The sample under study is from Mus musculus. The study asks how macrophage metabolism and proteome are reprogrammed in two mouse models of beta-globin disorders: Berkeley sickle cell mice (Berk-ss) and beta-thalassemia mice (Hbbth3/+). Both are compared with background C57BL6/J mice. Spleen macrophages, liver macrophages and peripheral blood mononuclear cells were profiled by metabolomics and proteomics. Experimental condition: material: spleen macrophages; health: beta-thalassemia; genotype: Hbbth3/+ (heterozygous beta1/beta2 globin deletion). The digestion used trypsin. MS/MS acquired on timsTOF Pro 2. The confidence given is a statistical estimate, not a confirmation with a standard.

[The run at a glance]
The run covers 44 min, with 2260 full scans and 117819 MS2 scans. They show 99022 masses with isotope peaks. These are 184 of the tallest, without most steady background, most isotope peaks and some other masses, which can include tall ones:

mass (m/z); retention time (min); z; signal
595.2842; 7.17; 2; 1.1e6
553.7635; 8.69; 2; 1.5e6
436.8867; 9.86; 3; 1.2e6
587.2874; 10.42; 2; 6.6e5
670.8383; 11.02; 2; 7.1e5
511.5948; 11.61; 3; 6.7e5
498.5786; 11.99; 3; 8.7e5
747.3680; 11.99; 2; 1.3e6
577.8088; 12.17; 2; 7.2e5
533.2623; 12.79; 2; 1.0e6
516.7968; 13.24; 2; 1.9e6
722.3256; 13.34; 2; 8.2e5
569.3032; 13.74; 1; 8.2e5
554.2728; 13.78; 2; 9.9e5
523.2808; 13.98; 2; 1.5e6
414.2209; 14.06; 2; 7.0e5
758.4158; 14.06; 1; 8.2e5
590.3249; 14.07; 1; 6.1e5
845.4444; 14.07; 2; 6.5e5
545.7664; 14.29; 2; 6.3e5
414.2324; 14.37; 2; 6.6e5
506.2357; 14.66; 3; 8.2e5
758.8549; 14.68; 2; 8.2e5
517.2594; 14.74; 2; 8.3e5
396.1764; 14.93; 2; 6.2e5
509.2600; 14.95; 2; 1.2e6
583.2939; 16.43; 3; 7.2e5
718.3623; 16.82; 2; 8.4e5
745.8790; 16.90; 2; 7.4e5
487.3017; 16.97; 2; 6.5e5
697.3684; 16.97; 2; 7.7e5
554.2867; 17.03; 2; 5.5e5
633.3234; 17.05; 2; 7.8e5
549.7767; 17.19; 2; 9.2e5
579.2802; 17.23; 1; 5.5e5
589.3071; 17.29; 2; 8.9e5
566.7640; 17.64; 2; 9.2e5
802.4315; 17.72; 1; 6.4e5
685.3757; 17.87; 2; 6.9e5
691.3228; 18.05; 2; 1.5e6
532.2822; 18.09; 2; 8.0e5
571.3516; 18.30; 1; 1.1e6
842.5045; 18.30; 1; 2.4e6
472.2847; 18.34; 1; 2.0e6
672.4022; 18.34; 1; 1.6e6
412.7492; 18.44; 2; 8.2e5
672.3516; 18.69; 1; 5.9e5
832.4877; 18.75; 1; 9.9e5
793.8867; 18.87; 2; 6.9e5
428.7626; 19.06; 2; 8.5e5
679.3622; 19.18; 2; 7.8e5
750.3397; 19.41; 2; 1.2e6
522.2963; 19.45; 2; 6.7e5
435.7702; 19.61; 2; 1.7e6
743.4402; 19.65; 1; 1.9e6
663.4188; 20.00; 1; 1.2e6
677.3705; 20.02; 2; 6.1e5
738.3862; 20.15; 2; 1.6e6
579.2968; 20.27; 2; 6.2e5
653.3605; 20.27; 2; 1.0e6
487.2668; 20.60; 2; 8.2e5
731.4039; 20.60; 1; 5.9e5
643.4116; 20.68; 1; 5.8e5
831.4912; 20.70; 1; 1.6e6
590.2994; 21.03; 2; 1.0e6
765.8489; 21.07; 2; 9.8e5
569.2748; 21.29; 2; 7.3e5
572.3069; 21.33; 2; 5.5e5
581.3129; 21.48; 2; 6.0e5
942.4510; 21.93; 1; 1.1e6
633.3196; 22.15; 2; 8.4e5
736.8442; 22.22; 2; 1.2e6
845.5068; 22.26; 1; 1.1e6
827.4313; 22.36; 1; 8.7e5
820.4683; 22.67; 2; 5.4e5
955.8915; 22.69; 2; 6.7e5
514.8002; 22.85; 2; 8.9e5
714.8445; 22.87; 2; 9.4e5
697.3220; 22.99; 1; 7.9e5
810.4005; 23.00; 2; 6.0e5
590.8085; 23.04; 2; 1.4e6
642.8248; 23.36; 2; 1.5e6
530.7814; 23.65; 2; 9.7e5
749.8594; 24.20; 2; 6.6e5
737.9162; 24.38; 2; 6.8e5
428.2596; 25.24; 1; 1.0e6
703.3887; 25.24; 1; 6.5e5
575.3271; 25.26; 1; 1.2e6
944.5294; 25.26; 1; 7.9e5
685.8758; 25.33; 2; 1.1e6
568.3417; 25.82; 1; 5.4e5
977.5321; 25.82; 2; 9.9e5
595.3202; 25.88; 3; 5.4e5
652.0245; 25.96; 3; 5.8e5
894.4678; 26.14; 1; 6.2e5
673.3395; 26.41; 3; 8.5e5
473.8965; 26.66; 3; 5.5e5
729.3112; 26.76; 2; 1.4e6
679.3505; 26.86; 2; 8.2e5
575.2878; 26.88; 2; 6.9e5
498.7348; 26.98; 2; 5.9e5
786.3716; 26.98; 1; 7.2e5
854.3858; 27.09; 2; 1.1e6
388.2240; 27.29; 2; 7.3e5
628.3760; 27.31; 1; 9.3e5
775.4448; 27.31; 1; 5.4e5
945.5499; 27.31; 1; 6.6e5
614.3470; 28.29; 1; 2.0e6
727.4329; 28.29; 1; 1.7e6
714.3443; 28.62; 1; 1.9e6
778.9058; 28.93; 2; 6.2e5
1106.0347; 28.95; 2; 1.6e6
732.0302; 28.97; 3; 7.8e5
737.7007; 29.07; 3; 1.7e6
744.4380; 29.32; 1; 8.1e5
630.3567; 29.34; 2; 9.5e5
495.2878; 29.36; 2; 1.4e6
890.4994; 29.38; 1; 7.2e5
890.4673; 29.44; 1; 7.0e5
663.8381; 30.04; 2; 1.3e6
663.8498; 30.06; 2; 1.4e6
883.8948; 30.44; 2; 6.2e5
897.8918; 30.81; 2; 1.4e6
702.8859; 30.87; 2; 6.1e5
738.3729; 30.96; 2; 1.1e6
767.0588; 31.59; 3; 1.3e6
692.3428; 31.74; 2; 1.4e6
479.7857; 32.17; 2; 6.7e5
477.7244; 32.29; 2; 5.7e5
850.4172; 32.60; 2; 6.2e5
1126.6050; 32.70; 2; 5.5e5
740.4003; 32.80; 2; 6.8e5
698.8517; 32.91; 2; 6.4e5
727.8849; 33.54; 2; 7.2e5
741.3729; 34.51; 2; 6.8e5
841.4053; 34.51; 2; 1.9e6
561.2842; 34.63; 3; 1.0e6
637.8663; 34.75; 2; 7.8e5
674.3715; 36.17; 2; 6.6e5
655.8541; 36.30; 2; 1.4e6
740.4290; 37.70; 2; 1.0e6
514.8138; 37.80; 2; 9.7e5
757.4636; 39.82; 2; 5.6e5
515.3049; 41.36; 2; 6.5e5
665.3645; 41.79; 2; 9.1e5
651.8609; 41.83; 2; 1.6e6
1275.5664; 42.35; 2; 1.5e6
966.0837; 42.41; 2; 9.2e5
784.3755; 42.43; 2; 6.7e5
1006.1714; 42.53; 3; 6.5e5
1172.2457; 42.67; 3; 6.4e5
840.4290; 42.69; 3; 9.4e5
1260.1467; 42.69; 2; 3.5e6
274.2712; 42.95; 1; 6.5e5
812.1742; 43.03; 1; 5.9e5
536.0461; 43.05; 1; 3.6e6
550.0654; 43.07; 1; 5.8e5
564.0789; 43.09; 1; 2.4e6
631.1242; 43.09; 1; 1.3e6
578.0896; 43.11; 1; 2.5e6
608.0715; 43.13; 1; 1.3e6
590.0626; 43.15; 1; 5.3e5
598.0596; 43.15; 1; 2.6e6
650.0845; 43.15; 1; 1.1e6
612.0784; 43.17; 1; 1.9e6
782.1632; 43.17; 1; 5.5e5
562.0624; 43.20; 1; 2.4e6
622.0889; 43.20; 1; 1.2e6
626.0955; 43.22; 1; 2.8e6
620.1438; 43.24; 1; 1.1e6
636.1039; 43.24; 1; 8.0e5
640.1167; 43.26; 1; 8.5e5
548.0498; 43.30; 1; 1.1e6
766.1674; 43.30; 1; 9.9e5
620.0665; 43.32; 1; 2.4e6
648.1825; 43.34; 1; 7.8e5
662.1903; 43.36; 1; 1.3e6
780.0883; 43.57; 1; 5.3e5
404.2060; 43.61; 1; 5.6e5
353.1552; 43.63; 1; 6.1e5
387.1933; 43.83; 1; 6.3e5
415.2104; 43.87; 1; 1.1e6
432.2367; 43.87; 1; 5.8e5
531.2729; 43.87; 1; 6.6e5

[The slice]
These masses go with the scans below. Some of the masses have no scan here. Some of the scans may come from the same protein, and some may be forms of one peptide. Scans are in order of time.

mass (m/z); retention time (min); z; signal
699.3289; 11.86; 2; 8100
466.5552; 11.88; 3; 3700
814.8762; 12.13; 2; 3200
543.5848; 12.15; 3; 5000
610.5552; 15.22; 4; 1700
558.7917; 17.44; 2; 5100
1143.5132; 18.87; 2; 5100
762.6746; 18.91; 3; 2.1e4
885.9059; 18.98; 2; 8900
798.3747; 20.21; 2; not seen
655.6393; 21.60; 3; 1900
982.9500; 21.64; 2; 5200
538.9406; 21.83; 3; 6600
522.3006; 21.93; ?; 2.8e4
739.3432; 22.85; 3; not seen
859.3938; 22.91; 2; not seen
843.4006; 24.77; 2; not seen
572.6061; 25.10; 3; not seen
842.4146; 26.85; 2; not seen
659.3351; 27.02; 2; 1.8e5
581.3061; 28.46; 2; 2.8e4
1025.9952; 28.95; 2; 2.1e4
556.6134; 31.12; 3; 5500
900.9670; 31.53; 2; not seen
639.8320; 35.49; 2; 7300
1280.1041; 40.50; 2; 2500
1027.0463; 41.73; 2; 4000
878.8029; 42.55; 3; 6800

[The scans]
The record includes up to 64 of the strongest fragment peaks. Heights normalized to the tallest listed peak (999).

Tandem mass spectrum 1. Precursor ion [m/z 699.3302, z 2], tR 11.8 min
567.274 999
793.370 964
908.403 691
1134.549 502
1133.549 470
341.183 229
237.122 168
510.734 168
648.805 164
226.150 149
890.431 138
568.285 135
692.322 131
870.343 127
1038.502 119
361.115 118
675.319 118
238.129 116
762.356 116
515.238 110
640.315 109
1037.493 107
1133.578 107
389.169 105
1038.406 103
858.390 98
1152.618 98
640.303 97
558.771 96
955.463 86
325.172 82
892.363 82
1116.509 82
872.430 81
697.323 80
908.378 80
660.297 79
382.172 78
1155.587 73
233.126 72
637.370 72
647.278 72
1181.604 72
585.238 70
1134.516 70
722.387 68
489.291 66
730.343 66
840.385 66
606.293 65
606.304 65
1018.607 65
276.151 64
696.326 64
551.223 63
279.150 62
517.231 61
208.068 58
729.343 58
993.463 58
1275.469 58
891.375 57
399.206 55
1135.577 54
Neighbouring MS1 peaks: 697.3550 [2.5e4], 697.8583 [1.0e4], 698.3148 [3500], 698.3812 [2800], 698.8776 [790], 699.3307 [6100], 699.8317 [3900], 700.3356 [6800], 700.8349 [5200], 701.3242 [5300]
First choice: TYPKDPYQEEK, probability 0.99
Protein: Lysosomal acid phosphatase (Acp2, P24638)
Assignments:
  237.122 a2
  276.151 y2
  341.183 int(PKD)
  515.238 y4-H2O
  558.771 y9-NH3(2+)
  567.274 y9(2+)
  640.303 y10-NH3(2+)
  648.805 y10(2+)
  696.326 y5
  793.370 y6
  891.375 y7-NH3
  908.403 y7
  993.463 b8
  1116.509 y9-NH3
  1133.549 y9
  1134.549 y9 M+1

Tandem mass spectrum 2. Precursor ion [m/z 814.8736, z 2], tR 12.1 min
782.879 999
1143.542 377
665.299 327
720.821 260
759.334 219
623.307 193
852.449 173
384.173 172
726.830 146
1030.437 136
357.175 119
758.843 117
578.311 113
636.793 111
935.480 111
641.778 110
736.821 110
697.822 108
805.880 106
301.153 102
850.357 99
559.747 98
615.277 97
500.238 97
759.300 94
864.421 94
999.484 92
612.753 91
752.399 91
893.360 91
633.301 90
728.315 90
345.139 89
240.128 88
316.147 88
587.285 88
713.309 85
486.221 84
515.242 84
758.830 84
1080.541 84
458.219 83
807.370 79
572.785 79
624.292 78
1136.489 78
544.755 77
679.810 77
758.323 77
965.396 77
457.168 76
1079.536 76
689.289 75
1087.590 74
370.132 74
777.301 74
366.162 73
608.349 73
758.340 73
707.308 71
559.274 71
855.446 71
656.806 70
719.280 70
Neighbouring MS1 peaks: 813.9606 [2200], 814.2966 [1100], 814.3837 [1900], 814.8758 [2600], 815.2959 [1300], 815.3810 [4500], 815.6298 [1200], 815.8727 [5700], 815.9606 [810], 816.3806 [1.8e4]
First choice: LGEGEGSM[+15.9949]TKEEFAK, probability 0.99
Protein: Sorting nexin-5 (Snx5, Q9D8U8)
Assignments:
  357.175 b4
  486.221 b5
  500.238 y8(2+)
  559.747 b11-NH3(2+)
  623.307 y5
  636.793 y11(2+)
  665.299 y12(2+)
  713.309 b8-CH4SO
  720.821 y13-H2O(2+)
  758.340 y14(2+)
  758.843 y14(2+) M+1
  759.300 b8-H2O
  777.301 b8
  782.879 prec-CH4SO(2+)
  805.880 prec-H2O(2+)
  852.449 y7
  935.480 y8-CH4SO
  999.484 y8
  1079.536 y10-CH4SO
  1080.541 y10-CH4SO M+1
  1143.542 y10

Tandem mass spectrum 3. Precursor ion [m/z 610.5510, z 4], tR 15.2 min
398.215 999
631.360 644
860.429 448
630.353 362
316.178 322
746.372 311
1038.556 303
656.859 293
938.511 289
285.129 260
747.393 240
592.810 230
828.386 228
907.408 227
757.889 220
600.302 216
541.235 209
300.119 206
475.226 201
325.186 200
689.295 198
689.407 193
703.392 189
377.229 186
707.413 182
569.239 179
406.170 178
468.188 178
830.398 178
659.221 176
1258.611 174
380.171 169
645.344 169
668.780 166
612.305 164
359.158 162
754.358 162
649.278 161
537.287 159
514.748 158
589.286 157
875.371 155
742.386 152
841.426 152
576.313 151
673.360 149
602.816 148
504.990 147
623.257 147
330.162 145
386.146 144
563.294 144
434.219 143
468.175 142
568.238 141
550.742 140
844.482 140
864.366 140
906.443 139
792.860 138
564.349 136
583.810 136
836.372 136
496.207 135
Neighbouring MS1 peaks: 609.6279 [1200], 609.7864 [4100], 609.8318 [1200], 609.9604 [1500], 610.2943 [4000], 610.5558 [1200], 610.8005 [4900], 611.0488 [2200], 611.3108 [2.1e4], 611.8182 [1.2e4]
First choice: LFHVSEDPSDPNEKHPNLVHK, probability 0.90
Protein: Glycogen debranching enzyme (Agl, F8VPN4)
Assignments:
  398.215 b3
  656.859 y11(2+)
  707.413 y6
  757.889 y13(2+)
  828.386 b7
  844.482 y7

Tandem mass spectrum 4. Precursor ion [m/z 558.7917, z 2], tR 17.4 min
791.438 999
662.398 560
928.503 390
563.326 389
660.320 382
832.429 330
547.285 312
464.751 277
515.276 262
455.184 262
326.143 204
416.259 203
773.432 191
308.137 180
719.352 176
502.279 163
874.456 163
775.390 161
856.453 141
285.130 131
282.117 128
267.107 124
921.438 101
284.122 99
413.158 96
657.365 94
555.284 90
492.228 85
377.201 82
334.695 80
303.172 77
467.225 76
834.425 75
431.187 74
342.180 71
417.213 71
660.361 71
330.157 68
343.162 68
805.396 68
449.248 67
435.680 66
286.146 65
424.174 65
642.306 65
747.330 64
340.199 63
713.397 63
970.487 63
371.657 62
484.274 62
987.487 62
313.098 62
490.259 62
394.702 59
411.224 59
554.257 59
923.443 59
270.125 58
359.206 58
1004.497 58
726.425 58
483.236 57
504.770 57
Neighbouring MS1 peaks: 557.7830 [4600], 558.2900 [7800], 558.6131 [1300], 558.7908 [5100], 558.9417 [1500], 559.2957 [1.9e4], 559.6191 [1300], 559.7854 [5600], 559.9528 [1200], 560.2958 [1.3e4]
First choice: STHEVFLQR, probability 0.99
Protein: Sorting nexin-5 (Snx5, Q9D8U8)
Assignments:
  267.107 int(HE)
  286.146 y2-NH3
  303.172 y2
  308.137 b3-H2O
  326.143 b3
  416.259 y3
  455.184 b4
  464.751 y7(2+)
  467.225 int(THEV)
  515.276 y8(2+)
  554.257 b5
  563.326 y4
  662.398 y5
  773.432 y6-H2O
  791.438 y6
  928.503 y7

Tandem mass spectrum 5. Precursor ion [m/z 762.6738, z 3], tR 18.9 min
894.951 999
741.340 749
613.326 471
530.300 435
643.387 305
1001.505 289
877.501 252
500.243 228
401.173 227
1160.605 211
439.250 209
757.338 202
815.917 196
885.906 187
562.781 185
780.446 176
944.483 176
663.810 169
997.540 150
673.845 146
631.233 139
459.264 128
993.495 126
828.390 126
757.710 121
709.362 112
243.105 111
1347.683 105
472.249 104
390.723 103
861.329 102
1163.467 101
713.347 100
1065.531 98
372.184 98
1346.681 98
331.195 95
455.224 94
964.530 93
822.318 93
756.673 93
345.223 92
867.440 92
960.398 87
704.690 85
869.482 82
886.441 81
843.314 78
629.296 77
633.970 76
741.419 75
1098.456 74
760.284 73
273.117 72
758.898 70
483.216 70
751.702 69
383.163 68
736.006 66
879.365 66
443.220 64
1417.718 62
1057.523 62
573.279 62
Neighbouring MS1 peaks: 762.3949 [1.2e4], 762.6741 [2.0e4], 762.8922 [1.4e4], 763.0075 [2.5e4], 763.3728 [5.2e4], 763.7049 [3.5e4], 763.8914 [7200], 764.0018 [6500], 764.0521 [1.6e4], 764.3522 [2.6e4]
First choice: [-17.0265]-QM[+15.9949]EKDETVSDC[+57.0215]SPHIANIGR, probability 0.99
Protein: F-actin-capping protein subunit beta (Capzb, P47757)
Assignments:
  345.223 y3
  390.723 y7(2+)
  439.250 y8(2+)
  459.264 y4
  530.300 y5
  562.781 y10(2+)
  631.233 b5
  643.387 y6
  663.810 y12(2+)
  713.347 y13(2+)
  741.340 prec-CH4SO(3+)
  756.673 prec-H2O(3+)
  760.284 b6
  780.446 y7
  822.318 b14(2+)
  828.390 y15(2+)
  843.314 b7-H2O
  861.329 b7
  877.501 y8
  885.906 y16(2+)
  960.398 b8
  964.530 y9
  1098.456 b10-CH4SO
Probably mixed in: ASQNVGTNVAWYQQKPGQSPK/3 at m/z 763.38, with y3 331.195, b4 401.173, b5 500.243, y6 613.326, y7 741.419, y8 869.482, y9 997.540, y10 1160.605, y11 1346.681, y12 1417.718

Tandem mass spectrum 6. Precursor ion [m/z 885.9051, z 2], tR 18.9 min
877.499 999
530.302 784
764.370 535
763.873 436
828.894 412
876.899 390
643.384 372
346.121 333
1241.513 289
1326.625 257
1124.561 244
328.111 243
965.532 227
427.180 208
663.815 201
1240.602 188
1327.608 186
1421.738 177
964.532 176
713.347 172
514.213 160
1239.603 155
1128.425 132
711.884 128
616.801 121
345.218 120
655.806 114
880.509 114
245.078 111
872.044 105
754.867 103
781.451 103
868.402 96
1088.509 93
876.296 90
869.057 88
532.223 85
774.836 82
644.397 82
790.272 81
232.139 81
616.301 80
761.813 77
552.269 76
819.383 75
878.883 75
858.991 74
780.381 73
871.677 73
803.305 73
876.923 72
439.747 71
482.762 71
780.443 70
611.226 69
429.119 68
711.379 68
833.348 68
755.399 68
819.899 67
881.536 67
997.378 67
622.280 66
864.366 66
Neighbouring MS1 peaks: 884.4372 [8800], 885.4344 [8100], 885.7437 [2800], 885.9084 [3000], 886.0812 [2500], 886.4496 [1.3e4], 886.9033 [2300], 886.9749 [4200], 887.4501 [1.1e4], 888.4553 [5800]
Against scan 5, the neutral mass is about 515.20 Da lighter. The peaks in common include scan 5's y3, y5, y6, y7, y8, y9, y12(2+) and y13(2+). Moved by the same mass: that scan's b6 to 245.078 (b2 here), b7 to 346.121 (b3 here).
First choice: DETVSDC[+57.0215]SPHIANIGR, probability 0.99
Protein: F-actin-capping protein subunit beta (Capzb, P47757)
Assignments:
  232.139 y2
  245.078 b2
  328.111 b3-H2O
  345.218 y3
  346.121 b3
  427.180 b4-H2O
  482.762 y9(2+)
  514.213 b5-H2O
  530.302 y5
  532.223 b5
  643.384 y6
  663.815 y12(2+)
  713.347 y13(2+)
  754.867 y14-H2O(2+)
  761.813 b14-NH3(2+)
  763.873 y14(2+)
  764.370 y14(2+) M+1
  780.443 y7
  819.383 y15-H2O(2+)
  876.296 b8-H2O
  876.899 prec-H2O(2+)
  877.499 y8
  964.532 y9
  1124.561 y10
  1128.425 b10
  1239.603 y11
  1240.602 y11 M+1
  1241.513 b11
  1326.625 y12

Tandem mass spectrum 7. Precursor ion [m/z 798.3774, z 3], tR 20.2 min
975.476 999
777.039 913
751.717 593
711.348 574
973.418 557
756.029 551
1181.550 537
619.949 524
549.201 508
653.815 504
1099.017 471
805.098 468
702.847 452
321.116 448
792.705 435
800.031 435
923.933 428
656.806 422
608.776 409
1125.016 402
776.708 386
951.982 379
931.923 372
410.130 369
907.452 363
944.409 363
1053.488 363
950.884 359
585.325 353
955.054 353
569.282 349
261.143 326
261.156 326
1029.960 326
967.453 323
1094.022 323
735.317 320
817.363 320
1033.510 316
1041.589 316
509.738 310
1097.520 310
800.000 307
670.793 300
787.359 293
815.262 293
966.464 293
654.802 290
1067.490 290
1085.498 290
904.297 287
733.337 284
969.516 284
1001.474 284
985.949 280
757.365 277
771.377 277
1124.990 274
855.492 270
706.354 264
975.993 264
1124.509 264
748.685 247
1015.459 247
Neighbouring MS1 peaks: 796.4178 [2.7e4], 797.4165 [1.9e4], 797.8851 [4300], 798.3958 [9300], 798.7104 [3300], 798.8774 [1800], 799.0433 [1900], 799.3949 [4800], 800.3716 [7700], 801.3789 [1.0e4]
First choice: GAAEDGDKLDIGNTEM[+15.9949]KLEENK, probability 0.90
Protein: B-cell receptor-associated protein 31 (Bcap31, Q61335)
Assignments:
  261.156 y2
  509.738 y8-H2O(2+)
  569.282 y9(2+)
  654.802 y11(2+)
  670.793 b14-NH3(2+)
  702.847 y12-NH3(2+)
  711.348 y12(2+)
  735.317 b15-NH3(2+)
  777.039 prec-CH4SO(3+)
  792.705 prec-NH3(3+)
  817.363 b16(2+)
  907.452 y7
  966.464 y17-H2O(2+)
  975.476 y17(2+)
  1067.490 b11-H2O
  1085.498 b11
  1097.520 y19(2+)
  1124.509 b12-H2O

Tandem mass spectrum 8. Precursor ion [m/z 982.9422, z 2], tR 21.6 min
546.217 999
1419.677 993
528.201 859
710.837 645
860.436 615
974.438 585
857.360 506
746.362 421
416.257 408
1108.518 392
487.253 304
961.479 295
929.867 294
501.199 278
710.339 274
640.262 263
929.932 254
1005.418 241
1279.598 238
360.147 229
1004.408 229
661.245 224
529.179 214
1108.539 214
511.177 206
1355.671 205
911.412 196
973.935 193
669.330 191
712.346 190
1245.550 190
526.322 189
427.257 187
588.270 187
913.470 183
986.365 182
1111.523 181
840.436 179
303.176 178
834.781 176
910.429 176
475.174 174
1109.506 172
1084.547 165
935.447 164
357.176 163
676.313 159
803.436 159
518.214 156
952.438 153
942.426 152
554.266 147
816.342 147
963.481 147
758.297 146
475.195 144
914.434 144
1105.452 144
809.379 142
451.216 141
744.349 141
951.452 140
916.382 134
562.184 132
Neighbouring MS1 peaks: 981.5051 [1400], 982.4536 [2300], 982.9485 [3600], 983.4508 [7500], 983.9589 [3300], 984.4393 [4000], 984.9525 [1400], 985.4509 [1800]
First choice: GSNTDAPDVM[+15.9949]TGNC[+57.0215]LLQR, probability 0.99
Protein: Rabankyrin-5 (Ankfy1, Q810B6)
Assignments:
  303.176 y2
  360.147 b4
  416.257 y3
  475.174 b5
  528.201 b6-H2O
  529.179 b6-NH3
  546.217 b6
  710.339 y12(2+)
  758.297 b8
  857.360 b9
  860.436 y7
  961.479 y8
  973.935 prec-H2O(2+)
  974.438 prec-NH3(2+)
  1004.408 b10
  1005.418 b10 M+1
  1105.452 b11
  1108.518 y9
  1355.671 y12-CH4SO
  1419.677 y12

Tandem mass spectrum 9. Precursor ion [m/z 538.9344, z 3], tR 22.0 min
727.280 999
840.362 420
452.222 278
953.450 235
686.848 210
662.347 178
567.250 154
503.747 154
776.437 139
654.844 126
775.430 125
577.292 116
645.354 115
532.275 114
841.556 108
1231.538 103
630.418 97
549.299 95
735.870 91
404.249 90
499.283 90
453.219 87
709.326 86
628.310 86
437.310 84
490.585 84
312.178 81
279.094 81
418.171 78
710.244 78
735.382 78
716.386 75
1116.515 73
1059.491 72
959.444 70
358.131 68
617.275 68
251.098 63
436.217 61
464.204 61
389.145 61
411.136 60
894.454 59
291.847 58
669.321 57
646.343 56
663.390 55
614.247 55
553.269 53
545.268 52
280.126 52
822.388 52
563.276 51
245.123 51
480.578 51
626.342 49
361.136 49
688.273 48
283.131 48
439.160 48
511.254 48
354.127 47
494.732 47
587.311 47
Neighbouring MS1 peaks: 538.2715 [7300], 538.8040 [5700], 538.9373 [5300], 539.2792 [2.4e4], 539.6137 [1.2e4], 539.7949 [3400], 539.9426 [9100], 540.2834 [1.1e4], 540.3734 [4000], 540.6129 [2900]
First choice: VVGKDYLLC[+57.0215]DYNR, probability 0.99
Protein: F-actin-capping protein subunit beta (Capzb, P47757)
Assignments:
  279.094 int(DY)
  389.145 int(LC[+57.0215]D)
  452.222 y3
  499.283 b5
  567.250 y4
  662.347 b6
  710.244 y5-NH3
  727.280 y5
  775.430 b7
  840.362 y6
  953.450 y7
  1116.515 y8
  1231.538 y9

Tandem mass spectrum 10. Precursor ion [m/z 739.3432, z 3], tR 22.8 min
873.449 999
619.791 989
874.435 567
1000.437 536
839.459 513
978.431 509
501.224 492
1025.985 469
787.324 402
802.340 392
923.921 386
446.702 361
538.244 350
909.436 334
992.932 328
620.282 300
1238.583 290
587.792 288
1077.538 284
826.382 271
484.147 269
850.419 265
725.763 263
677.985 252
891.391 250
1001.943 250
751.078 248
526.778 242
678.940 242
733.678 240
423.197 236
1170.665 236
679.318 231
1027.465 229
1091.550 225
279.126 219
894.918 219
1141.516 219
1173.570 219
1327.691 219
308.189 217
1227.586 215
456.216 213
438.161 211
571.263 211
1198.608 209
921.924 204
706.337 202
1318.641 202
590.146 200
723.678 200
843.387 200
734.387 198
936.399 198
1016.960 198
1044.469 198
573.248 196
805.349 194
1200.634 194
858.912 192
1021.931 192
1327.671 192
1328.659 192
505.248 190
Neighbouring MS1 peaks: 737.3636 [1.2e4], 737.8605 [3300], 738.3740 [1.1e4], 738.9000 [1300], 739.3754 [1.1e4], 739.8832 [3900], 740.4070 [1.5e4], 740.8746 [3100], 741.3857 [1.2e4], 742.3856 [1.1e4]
First choice: SPWSNKYDPPLED[-18.0106]GAM[+15.9949]PSAR, probability 0.25; SPWSNKYDPPLEDGAM[+15.9949]PS[-18.0106]AR, probability 0.15
Protein: F-actin-capping protein subunit beta (Capzb, P47757), if the peptide is right
Assignments for the leading candidate:
  423.197 b7-H2O(2+)
  538.244 b9(2+)
  571.263 y11(2+)
  587.792 y12-CH4SO(2+)
  619.791 y12(2+)
  733.678 prec-NH3(3+)
  802.340 y8
  978.431 b8
  1027.465 y10-NH3
  1044.469 y10
  1141.516 y11
  1238.583 y12

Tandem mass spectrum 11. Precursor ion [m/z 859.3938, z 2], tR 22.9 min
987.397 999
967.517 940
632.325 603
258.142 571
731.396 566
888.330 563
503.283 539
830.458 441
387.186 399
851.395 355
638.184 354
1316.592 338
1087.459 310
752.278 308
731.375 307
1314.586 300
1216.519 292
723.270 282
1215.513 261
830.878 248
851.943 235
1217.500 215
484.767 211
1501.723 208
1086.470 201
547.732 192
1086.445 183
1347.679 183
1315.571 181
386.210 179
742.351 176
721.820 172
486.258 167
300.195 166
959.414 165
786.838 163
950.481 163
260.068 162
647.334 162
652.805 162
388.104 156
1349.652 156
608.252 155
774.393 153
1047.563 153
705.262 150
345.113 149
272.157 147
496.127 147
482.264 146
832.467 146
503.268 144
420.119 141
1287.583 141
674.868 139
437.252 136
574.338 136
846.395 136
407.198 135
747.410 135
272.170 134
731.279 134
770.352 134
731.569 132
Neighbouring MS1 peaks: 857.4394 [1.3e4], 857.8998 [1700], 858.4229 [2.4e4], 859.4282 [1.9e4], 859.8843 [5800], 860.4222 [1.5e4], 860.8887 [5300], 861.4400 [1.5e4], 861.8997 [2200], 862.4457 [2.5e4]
First choice: GC[+57.0215]W[+31.9898]DSIHVVEVQEK, probability 0.85
Protein: F-actin-capping protein subunit beta (Capzb, P47757)
Assignments:
  258.142 y2-H2O
  386.210 y3-H2O
  387.186 y3-NH3
  437.252 int(SIHV)
  486.258 y4-NH3
  503.283 y4
  608.252 b10(2+)
  632.325 y5
  638.184 b5
  721.820 b12(2+)
  731.396 y6
  742.351 y12-NH3(2+)
  830.458 y7
  830.878 y13(2+)
  888.330 b7
  950.481 y8-NH3
  967.517 y8
  987.397 b8
  1086.470 b9
  1215.513 b10
  1216.519 b10 M+1
  1314.586 b11

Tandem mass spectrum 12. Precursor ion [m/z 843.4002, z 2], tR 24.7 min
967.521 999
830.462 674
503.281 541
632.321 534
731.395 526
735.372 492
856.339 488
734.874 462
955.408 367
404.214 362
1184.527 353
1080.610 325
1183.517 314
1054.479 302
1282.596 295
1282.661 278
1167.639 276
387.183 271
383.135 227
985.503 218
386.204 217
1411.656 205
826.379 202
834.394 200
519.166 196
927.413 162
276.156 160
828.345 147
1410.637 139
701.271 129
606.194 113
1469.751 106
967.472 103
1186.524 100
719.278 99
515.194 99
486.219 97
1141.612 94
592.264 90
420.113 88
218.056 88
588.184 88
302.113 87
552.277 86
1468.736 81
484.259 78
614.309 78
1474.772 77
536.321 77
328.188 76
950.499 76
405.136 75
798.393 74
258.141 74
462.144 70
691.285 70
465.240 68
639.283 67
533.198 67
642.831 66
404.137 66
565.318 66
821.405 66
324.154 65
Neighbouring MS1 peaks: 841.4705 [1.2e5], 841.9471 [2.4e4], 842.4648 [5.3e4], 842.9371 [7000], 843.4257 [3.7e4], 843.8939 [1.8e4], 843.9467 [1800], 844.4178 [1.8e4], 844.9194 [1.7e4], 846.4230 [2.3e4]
Compared with scan 11, this peptide measures about 31.99 Da lighter. Recurring here: that scan's y4, y5, y6, y7 and y8. Shifted by that mass: scan 11's b5 to 606.194, b7 to 856.339, b8 to 955.408, b9 to 1054.479, b10 to 1183.517.
First choice: GC[+57.0215]WDSIHVVEVQEK, probability 0.99
Protein: F-actin-capping protein subunit beta (Capzb, P47757)
Assignments:
  218.056 b2
  258.141 y2-H2O
  276.156 y2
  302.113 int(WD)
  328.188 int(VVE)
  386.204 y3-H2O
  387.183 y3-NH3
  404.137 b3
  404.214 y3
  462.144 int(C[+57.0215]WD)
  484.259 y8(2+)
  486.219 int(EVQE)
  503.281 y4
  519.166 b4
  588.184 b5-H2O
  592.264 b10(2+)
  606.194 b5
  614.309 y5-H2O
  632.321 y5
  691.285 a6
  701.271 b6-H2O
  719.278 b6
  731.395 y6
  734.874 y12(2+)
  735.372 y12(2+) M+1
  828.345 a7
  830.462 y7
  834.394 prec-H2O(2+)
  856.339 b7
  927.413 a8
  950.499 y8-NH3
  955.408 b8
  967.521 y8
  1054.479 b9
  1080.610 y9
  1167.639 y10
  1183.517 b10
  1184.527 b10 M+1
  1282.596 b11
  1282.661 y11
  1410.637 b12
  1468.736 y12
  1469.751 y12 M+1

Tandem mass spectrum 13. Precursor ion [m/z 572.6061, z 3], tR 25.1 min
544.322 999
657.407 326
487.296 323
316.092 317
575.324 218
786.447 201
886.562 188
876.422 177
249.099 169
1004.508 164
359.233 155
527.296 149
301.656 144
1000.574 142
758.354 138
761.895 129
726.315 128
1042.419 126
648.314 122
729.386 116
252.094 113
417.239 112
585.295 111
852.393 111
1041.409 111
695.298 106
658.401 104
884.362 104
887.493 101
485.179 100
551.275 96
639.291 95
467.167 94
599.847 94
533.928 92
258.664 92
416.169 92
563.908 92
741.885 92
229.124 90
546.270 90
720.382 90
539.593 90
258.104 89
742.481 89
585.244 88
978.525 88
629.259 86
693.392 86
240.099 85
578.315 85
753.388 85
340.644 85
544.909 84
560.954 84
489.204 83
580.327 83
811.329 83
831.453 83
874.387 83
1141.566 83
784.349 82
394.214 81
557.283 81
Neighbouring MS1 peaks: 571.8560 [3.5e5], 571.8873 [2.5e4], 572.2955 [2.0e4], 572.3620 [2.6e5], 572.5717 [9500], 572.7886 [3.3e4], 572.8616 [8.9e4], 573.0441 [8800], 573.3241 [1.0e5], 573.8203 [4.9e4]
First choice: EGM[+15.9949]LQHW[+31.9898]ELGQALR, probability 0.40
Protein: Lysosomal acid phosphatase (Acp2, P24638), if the peptide is right
Assignments:
  316.092 b3-H2O
  467.167 int(HW[+31.9898]E-H2O)
  485.179 int(HW[+31.9898]E)
  487.296 y4
  527.296 y5-NH3
  544.322 y5
  551.275 prec-CH4SO(3+)
  657.407 y6
  786.447 y7
  1004.508 y8
  1041.409 b8-H2O
  1042.419 b8-H2O M+1
  1141.566 y9

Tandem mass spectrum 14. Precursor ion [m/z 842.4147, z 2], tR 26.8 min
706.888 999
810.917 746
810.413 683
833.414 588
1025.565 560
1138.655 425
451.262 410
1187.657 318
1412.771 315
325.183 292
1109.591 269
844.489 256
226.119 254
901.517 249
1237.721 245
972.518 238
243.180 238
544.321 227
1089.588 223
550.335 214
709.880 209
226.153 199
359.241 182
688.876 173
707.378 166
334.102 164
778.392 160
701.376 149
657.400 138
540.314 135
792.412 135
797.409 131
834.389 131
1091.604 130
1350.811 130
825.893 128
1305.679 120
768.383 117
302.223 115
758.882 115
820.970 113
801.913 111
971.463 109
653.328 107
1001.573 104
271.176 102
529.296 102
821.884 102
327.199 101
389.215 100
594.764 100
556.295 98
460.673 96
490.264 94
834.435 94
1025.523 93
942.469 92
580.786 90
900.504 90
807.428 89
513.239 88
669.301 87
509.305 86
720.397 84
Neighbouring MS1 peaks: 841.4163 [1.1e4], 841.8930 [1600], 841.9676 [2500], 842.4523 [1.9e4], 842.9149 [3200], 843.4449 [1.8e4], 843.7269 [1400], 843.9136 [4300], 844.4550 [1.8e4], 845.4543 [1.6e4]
First choice: EGM[+15.9949]LQHWELGQALR, probability 0.90
Protein: Lysosomal acid phosphatase (Acp2, P24638)
Assignments:
  271.176 y2-NH3
  334.102 b3
  359.241 y3
  544.321 y5
  657.400 y6
  810.413 prec-CH4SO(2+)
  810.917 prec-CH4SO(2+) M+1
  833.414 prec-H2O(2+)
  834.389 b7-CH4SO
  972.518 y8
  1109.591 y9

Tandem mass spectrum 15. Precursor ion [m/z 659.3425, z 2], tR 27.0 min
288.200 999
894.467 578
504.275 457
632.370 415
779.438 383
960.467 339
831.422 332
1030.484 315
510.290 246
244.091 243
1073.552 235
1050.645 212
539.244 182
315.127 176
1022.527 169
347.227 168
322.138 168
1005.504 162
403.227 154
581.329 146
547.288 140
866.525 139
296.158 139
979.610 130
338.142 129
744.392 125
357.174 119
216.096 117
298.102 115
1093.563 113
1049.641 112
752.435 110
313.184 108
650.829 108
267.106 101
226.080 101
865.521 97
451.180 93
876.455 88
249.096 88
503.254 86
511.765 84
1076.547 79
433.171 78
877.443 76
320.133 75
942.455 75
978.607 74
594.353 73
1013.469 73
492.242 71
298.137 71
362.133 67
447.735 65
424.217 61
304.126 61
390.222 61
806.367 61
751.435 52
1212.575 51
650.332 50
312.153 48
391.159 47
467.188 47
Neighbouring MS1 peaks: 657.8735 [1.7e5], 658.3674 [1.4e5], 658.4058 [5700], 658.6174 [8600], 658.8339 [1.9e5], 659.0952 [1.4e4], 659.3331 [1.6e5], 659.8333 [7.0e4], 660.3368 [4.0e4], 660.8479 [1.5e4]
First choice: [-18.0106]-EIAQDFKTDLR, probability 0.75
Protein: Histone H3.3 (H3-3a, P84244) (or a close relative), if the peptide is right
Assignments:
  216.096 int(QD-CO)
  244.091 int(QD)
  288.200 y2
  296.158 b3
  313.184 int(IAQ)
  315.127 int(AQD)
  390.222 y6(2+)
  391.159 int(QDF)
  403.227 y3
  424.217 b4
  447.735 y7(2+)
  492.242 int(DFKT)
  503.254 y8-NH3(2+)
  504.275 y4
  511.765 y8(2+)
  539.244 b5
  547.288 y9(2+)
  632.370 y5
  650.332 prec-H2O(2+)
  650.829 prec-NH3(2+)
  779.438 y6
  876.455 y7-H2O
  877.443 y7-NH3
  894.467 y7
  1005.504 y8-NH3
  1022.527 y8
  1030.484 b9
  1076.547 y9-NH3
  1093.563 y9

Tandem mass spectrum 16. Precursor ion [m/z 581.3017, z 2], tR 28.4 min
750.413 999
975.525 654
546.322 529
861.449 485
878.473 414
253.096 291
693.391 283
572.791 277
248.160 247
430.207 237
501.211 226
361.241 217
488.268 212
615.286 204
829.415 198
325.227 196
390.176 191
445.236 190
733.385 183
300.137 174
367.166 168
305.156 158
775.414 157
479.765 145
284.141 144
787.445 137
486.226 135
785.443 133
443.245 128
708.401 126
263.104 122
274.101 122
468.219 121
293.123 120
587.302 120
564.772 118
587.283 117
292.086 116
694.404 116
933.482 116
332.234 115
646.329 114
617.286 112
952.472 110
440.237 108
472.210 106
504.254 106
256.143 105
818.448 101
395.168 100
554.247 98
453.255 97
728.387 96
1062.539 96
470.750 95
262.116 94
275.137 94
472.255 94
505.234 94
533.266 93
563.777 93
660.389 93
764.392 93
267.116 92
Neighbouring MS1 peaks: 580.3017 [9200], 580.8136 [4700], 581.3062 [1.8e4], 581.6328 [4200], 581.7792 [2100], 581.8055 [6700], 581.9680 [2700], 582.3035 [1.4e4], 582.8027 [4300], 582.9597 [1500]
First choice: WPQGFGQLTK, probability 0.99
Protein: Lysosomal acid phosphatase (Acp2, P24638)
Assignments:
  248.160 y2
  256.143 a2
  262.116 int(GFG)
  284.141 b2
  361.241 y3
  390.176 int(QGFG)
  395.168 b3-NH3
  430.207 int(PQGF)
  488.268 y9(2+)
  546.322 y5
  572.791 prec-NH3(2+)
  615.286 int(PQGFGQ)
  693.391 y6
  733.385 y7-NH3
  750.413 y7
  861.449 y8-NH3
  878.473 y8
  975.525 y9

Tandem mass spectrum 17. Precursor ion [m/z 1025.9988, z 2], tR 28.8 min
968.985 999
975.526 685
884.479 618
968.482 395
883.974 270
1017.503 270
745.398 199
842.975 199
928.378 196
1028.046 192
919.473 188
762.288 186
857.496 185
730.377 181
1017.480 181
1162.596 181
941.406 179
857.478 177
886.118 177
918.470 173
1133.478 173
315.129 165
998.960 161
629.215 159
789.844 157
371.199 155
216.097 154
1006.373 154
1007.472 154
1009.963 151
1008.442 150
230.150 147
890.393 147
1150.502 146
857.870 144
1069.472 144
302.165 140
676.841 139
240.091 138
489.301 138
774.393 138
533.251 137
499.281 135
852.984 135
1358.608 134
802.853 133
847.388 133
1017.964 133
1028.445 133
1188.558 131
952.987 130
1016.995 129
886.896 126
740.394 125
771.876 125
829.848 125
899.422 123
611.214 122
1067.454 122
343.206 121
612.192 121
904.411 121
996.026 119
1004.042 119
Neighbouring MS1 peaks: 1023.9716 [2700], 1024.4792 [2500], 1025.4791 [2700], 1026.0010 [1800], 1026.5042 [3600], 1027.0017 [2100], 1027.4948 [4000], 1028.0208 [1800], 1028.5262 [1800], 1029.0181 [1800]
First choice: DPYQEEKWPQGFGQLTK, probability 0.40
Protein: Lysosomal acid phosphatase (Acp2, P24638), if the peptide is right
Assignments:
  230.150 y2-H2O
  489.301 y4
  762.288 b6
  774.393 y13(2+)
  890.393 b7
  968.482 y16(2+)
  975.526 y9
  1016.995 prec-H2O(2+)
  1017.480 prec-NH3(2+)
  1017.503 prec-H2O(2+) M+1
  1358.608 b11

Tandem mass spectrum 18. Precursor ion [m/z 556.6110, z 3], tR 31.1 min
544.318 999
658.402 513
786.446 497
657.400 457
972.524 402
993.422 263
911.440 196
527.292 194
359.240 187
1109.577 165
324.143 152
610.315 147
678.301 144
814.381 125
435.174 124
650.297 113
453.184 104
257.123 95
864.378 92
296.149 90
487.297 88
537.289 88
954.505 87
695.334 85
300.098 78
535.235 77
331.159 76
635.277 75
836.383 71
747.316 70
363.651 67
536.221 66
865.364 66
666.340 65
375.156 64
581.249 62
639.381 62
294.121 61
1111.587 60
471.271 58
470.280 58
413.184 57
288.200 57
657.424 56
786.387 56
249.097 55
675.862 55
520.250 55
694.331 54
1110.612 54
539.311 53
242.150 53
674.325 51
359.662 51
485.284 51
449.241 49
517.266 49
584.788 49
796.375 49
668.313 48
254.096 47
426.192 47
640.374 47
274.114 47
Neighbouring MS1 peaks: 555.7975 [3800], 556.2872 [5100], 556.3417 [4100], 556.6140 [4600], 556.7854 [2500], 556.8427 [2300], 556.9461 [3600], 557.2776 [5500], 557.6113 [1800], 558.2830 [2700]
Against scan 14, this peptide measures about 16.00 Da lighter. The peaks in common include that scan's y3, y5, y6, y8 and y9.
First choice: EGMLQHWELGQALR, probability 0.99
Protein: Lysosomal acid phosphatase (Acp2, P24638)
Assignments:
  242.150 int(LQ)
  257.123 int(GQA)
  288.200 y2
  296.149 int(HW-CO)
  300.098 b3-H2O
  324.143 int(HW)
  359.240 y3
  413.184 b4-H2O
  435.174 int(HWE-H2O)
  453.184 int(HWE)
  487.297 y4
  527.292 y5-NH3
  544.318 y5
  610.315 y10-H2O(2+)
  640.374 y6-NH3
  657.400 y6
  675.862 y11(2+)
  678.301 b6-H2O
  786.446 y7
  864.378 b7-H2O
  865.364 b7-NH3
  954.505 y8-H2O
  972.524 y8
  993.422 b8-H2O
  1109.577 y9

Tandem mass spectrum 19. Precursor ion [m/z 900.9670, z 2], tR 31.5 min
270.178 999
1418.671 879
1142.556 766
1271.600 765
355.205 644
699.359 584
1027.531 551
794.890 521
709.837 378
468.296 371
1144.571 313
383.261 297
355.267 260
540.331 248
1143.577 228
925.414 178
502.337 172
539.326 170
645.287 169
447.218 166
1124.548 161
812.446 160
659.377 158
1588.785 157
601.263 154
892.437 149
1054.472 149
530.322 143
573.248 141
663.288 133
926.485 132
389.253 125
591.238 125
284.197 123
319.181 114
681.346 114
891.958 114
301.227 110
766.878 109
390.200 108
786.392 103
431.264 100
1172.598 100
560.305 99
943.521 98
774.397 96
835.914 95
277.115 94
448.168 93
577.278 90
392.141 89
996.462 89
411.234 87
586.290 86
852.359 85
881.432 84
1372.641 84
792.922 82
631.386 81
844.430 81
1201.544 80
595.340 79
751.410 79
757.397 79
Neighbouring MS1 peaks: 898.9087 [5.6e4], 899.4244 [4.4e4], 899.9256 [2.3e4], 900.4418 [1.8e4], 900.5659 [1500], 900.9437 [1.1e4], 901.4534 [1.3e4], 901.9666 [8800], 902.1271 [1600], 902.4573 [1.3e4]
First choice: LVGLFEDTNLC[+57.0215]AIHAK, probability 0.99
Protein: Histone H3.3 (H3-3a, P84244) (or a close relative)
Assignments:
  270.178 b3
  277.115 int(FE)
  355.205 y3
  355.267 a4
  383.261 b4
  390.200 int(LFE)
  392.141 int(FED)
  468.296 y4
  539.326 y5
  659.377 b6
  699.359 y6
  709.837 y12(2+)
  774.397 b7
  786.392 y14-NH3(2+)
  794.890 y14(2+)
  812.446 y7
  835.914 y15-NH3(2+)
  844.430 y15(2+)
  891.958 prec-H2O(2+)
  926.485 y8
  1027.531 y9
  1124.548 y10-H2O
  1142.556 y10
  1271.600 y11
  1418.671 y12
  1588.785 y14

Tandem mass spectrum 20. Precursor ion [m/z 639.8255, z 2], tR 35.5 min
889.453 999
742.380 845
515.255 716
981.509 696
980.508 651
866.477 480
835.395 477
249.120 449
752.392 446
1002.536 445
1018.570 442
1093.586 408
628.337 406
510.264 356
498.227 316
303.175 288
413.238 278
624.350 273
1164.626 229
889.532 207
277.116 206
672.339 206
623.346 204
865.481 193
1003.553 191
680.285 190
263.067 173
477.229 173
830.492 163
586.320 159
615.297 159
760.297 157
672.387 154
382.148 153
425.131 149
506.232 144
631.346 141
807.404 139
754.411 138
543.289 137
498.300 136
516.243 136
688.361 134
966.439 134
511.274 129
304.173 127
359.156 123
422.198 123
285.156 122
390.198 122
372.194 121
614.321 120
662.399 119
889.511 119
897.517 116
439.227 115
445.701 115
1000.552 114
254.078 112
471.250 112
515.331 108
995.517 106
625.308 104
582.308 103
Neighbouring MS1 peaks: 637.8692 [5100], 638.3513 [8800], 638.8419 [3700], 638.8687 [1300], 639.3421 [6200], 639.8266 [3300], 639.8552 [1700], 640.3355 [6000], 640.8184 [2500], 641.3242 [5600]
First choice: EFLFNLPDQR, probability 0.99
Protein: ATPase family, AAA domain containing 2B (Atad2b, E9Q166)
Assignments:
  249.120 a2
  277.116 b2
  303.175 y2
  372.194 b3-H2O
  390.198 b3
  498.227 y4-NH3
  515.255 y4
  628.337 y5
  742.380 y6
  889.453 y7
  1002.536 y8
Probably mixed in: LALDIEIATYR/2 at m/z 639.36, with b4 413.238, y3 439.227, y4 510.264, y5 623.346, y6 752.392, y9 1093.586, y10 1164.626

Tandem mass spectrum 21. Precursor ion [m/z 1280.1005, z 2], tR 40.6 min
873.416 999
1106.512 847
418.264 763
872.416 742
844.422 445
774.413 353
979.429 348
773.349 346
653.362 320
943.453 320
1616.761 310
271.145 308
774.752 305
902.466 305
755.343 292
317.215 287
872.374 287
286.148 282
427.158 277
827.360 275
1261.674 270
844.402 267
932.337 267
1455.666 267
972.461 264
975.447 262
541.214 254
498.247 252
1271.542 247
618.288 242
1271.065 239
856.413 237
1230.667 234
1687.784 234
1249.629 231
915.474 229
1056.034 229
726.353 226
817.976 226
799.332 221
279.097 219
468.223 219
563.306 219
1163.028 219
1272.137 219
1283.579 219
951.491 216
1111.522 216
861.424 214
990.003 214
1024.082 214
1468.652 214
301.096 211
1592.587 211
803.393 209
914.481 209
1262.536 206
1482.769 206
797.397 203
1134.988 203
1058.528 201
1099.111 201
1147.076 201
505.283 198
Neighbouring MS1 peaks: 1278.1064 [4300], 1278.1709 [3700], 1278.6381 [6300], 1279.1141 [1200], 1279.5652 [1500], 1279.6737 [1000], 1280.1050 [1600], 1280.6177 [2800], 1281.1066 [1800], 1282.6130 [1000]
First choice: TFVFDYVAGM[+15.9949]DTTQESVFSTVAK, probability 0.90
Protein: Kinesin-like protein KIF15 (Kif15, Q6P9L6)
Assignments:
  317.215 y3
  418.264 y4
  755.343 b6-H2O
  773.349 b6
  844.402 y16(2+)
  844.422 a7
  872.416 b7
  943.453 b8
  975.447 y18(2+)
  1106.512 y20(2+)
  1262.536 b11
  1616.761 y15
  1687.784 y16

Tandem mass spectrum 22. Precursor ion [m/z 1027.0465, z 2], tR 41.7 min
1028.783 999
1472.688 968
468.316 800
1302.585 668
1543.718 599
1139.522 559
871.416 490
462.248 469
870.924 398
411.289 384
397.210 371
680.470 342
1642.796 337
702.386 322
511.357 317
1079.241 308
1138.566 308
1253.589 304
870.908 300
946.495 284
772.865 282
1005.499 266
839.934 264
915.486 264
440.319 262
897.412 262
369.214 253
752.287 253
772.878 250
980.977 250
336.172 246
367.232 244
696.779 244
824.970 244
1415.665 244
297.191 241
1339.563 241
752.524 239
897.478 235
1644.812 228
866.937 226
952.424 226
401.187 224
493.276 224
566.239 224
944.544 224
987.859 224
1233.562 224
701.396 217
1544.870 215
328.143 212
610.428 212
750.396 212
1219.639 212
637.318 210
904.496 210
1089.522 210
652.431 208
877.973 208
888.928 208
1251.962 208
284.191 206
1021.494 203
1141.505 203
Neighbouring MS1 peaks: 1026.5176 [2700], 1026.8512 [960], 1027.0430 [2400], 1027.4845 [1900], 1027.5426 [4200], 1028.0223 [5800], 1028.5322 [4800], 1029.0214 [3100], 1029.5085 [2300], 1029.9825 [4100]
First choice: LLAIVAGLYEQEQYSDLK, probability 0.90
Protein: Rabankyrin-5 (Ankfy1, Q810B6)
Assignments:
  411.289 b4
  462.248 y4
  1139.522 y9
  1302.585 y10
  1415.665 y11
  1472.688 y12
  1543.718 y13
  1642.796 y14

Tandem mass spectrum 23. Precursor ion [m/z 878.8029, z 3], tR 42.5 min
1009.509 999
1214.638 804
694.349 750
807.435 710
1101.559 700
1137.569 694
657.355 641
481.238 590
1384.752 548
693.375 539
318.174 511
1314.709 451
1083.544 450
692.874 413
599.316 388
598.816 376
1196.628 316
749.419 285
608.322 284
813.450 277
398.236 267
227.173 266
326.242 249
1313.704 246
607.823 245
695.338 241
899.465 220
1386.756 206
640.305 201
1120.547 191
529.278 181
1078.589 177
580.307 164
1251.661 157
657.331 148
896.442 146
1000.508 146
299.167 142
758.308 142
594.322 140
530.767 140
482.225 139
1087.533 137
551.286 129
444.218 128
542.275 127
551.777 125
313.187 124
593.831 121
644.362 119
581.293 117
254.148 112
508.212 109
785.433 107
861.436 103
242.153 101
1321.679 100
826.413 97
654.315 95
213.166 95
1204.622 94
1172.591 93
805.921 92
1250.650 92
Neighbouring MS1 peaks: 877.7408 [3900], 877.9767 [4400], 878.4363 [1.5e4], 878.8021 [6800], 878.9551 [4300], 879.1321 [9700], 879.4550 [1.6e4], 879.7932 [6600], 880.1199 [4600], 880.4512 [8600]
First choice: LLVYSAHDTTLVALQMALNVYNGK, probability 0.99
Protein: Lysosomal acid phosphatase (Acp2, P24638)
Assignments:
  227.173 b2
  313.187 int(ALQ)
  318.174 y3
  326.242 b3
  398.236 int(ALNV)
  481.238 y4
  542.275 b10-H2O(2+)
  551.286 b10(2+)
  580.307 y5
  598.816 b11-H2O(2+)
  599.316 b11-H2O(2+) M+1
  607.823 b11(2+)
  608.322 b11(2+) M+1
  657.355 b12(2+)
  692.874 b13(2+)
  693.375 b13(2+) M+1
  694.349 y6
  749.419 b14(2+)
  807.435 y7
  813.450 b15(2+)
  861.436 y8-NH3
  899.465 b8
  1000.508 b9
  1009.509 y9
  1083.544 b10-H2O
  1101.559 b10
  1120.547 y10-NH3
  1137.569 y10
  1196.628 b11-H2O
  1204.622 y22(2+)
  1214.638 b11
  1250.650 y11
  1313.704 b12
  1321.679 y12
  1384.752 b13

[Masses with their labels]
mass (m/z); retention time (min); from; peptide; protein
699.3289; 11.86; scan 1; TYPKDPYQEEK; Acp2
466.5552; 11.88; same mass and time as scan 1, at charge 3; TYPKDPYQEEK; Acp2
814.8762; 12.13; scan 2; LGEGEGSM[+15.9949]TKEEFAK; Snx5
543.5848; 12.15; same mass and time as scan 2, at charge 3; LGEGEGSM[+15.9949]TKEEFAK; Snx5
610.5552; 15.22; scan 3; LFHVSEDPSDPNEKHPNLVHK; Agl
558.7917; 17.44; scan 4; STHEVFLQR; Snx5
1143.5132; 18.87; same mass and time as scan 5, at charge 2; [-17.0265]-QM[+15.9949]EKDETVSDC[+57.0215]SPHIANIGR; Capzb
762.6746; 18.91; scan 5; [-17.0265]-QM[+15.9949]EKDETVSDC[+57.0215]SPHIANIGR; Capzb
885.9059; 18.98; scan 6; DETVSDC[+57.0215]SPHIANIGR; Capzb
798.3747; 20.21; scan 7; GAAEDGDKLDIGNTEM[+15.9949]KLEENK; Bcap31
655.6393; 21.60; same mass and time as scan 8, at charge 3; GSNTDAPDVM[+15.9949]TGNC[+57.0215]LLQR; Ankfy1
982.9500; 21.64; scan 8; GSNTDAPDVM[+15.9949]TGNC[+57.0215]LLQR; Ankfy1
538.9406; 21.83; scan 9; VVGKDYLLC[+57.0215]DYNR; Capzb
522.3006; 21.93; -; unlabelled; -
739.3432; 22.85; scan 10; SPWSNKYDPPLED[-18.0106]GAM[+15.9949]PSAR (only a guess); Capzb, if the peptide is right
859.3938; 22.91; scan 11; GC[+57.0215]W[+31.9898]DSIHVVEVQEK; Capzb
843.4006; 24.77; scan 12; GC[+57.0215]WDSIHVVEVQEK; Capzb
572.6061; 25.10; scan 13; EGM[+15.9949]LQHW[+31.9898]ELGQALR (only a guess); Acp2, if the peptide is right
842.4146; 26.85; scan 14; EGM[+15.9949]LQHWELGQALR; Acp2
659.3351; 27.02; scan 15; [-18.0106]-EIAQDFKTDLR (uncertain); H3-3a (or a close relative), if the peptide is right
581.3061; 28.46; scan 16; WPQGFGQLTK; Acp2
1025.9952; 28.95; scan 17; DPYQEEKWPQGFGQLTK (only a guess); Acp2, if the peptide is right
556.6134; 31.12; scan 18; EGMLQHWELGQALR; Acp2
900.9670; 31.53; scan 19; LVGLFEDTNLC[+57.0215]AIHAK; H3-3a (or a close relative)
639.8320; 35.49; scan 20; EFLFNLPDQR; Atad2b
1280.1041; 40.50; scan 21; TFVFDYVAGM[+15.9949]DTTQESVFSTVAK; Kif15
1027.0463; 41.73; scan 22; LLAIVAGLYEQEQYSDLK; Ankfy1
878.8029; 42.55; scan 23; LLVYSAHDTTLVALQMALNVYNGK; Acp2

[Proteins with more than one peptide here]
- Scans 1, 14, 16, 18 and 23: 4 peptides of Lysosomal acid phosphatase (Acp2, P24638). These scans cover residues 50-84 and 280-303 of its 423 residues. Scans 13 and 17 may belong here too.
- Scans 2 and 4: 2 peptides of Sorting nexin-5 (Snx5, Q9D8U8). These scans cover residues 109-123 and 141-149 of its 404 residues.
- Scans 5, 6, 9, 11 and 12: 4 peptides of F-actin-capping protein subunit beta (Capzb, P47757). These scans cover residues 54-66, 146-159 and 196-215 of its 277 residues. Scan 10 may belong here too.
- Scans 8 and 22: 2 peptides of Rabankyrin-5 (Ankfy1, Q810B6). These scans cover residues 54-71 and 447-464 of its 1169 residues.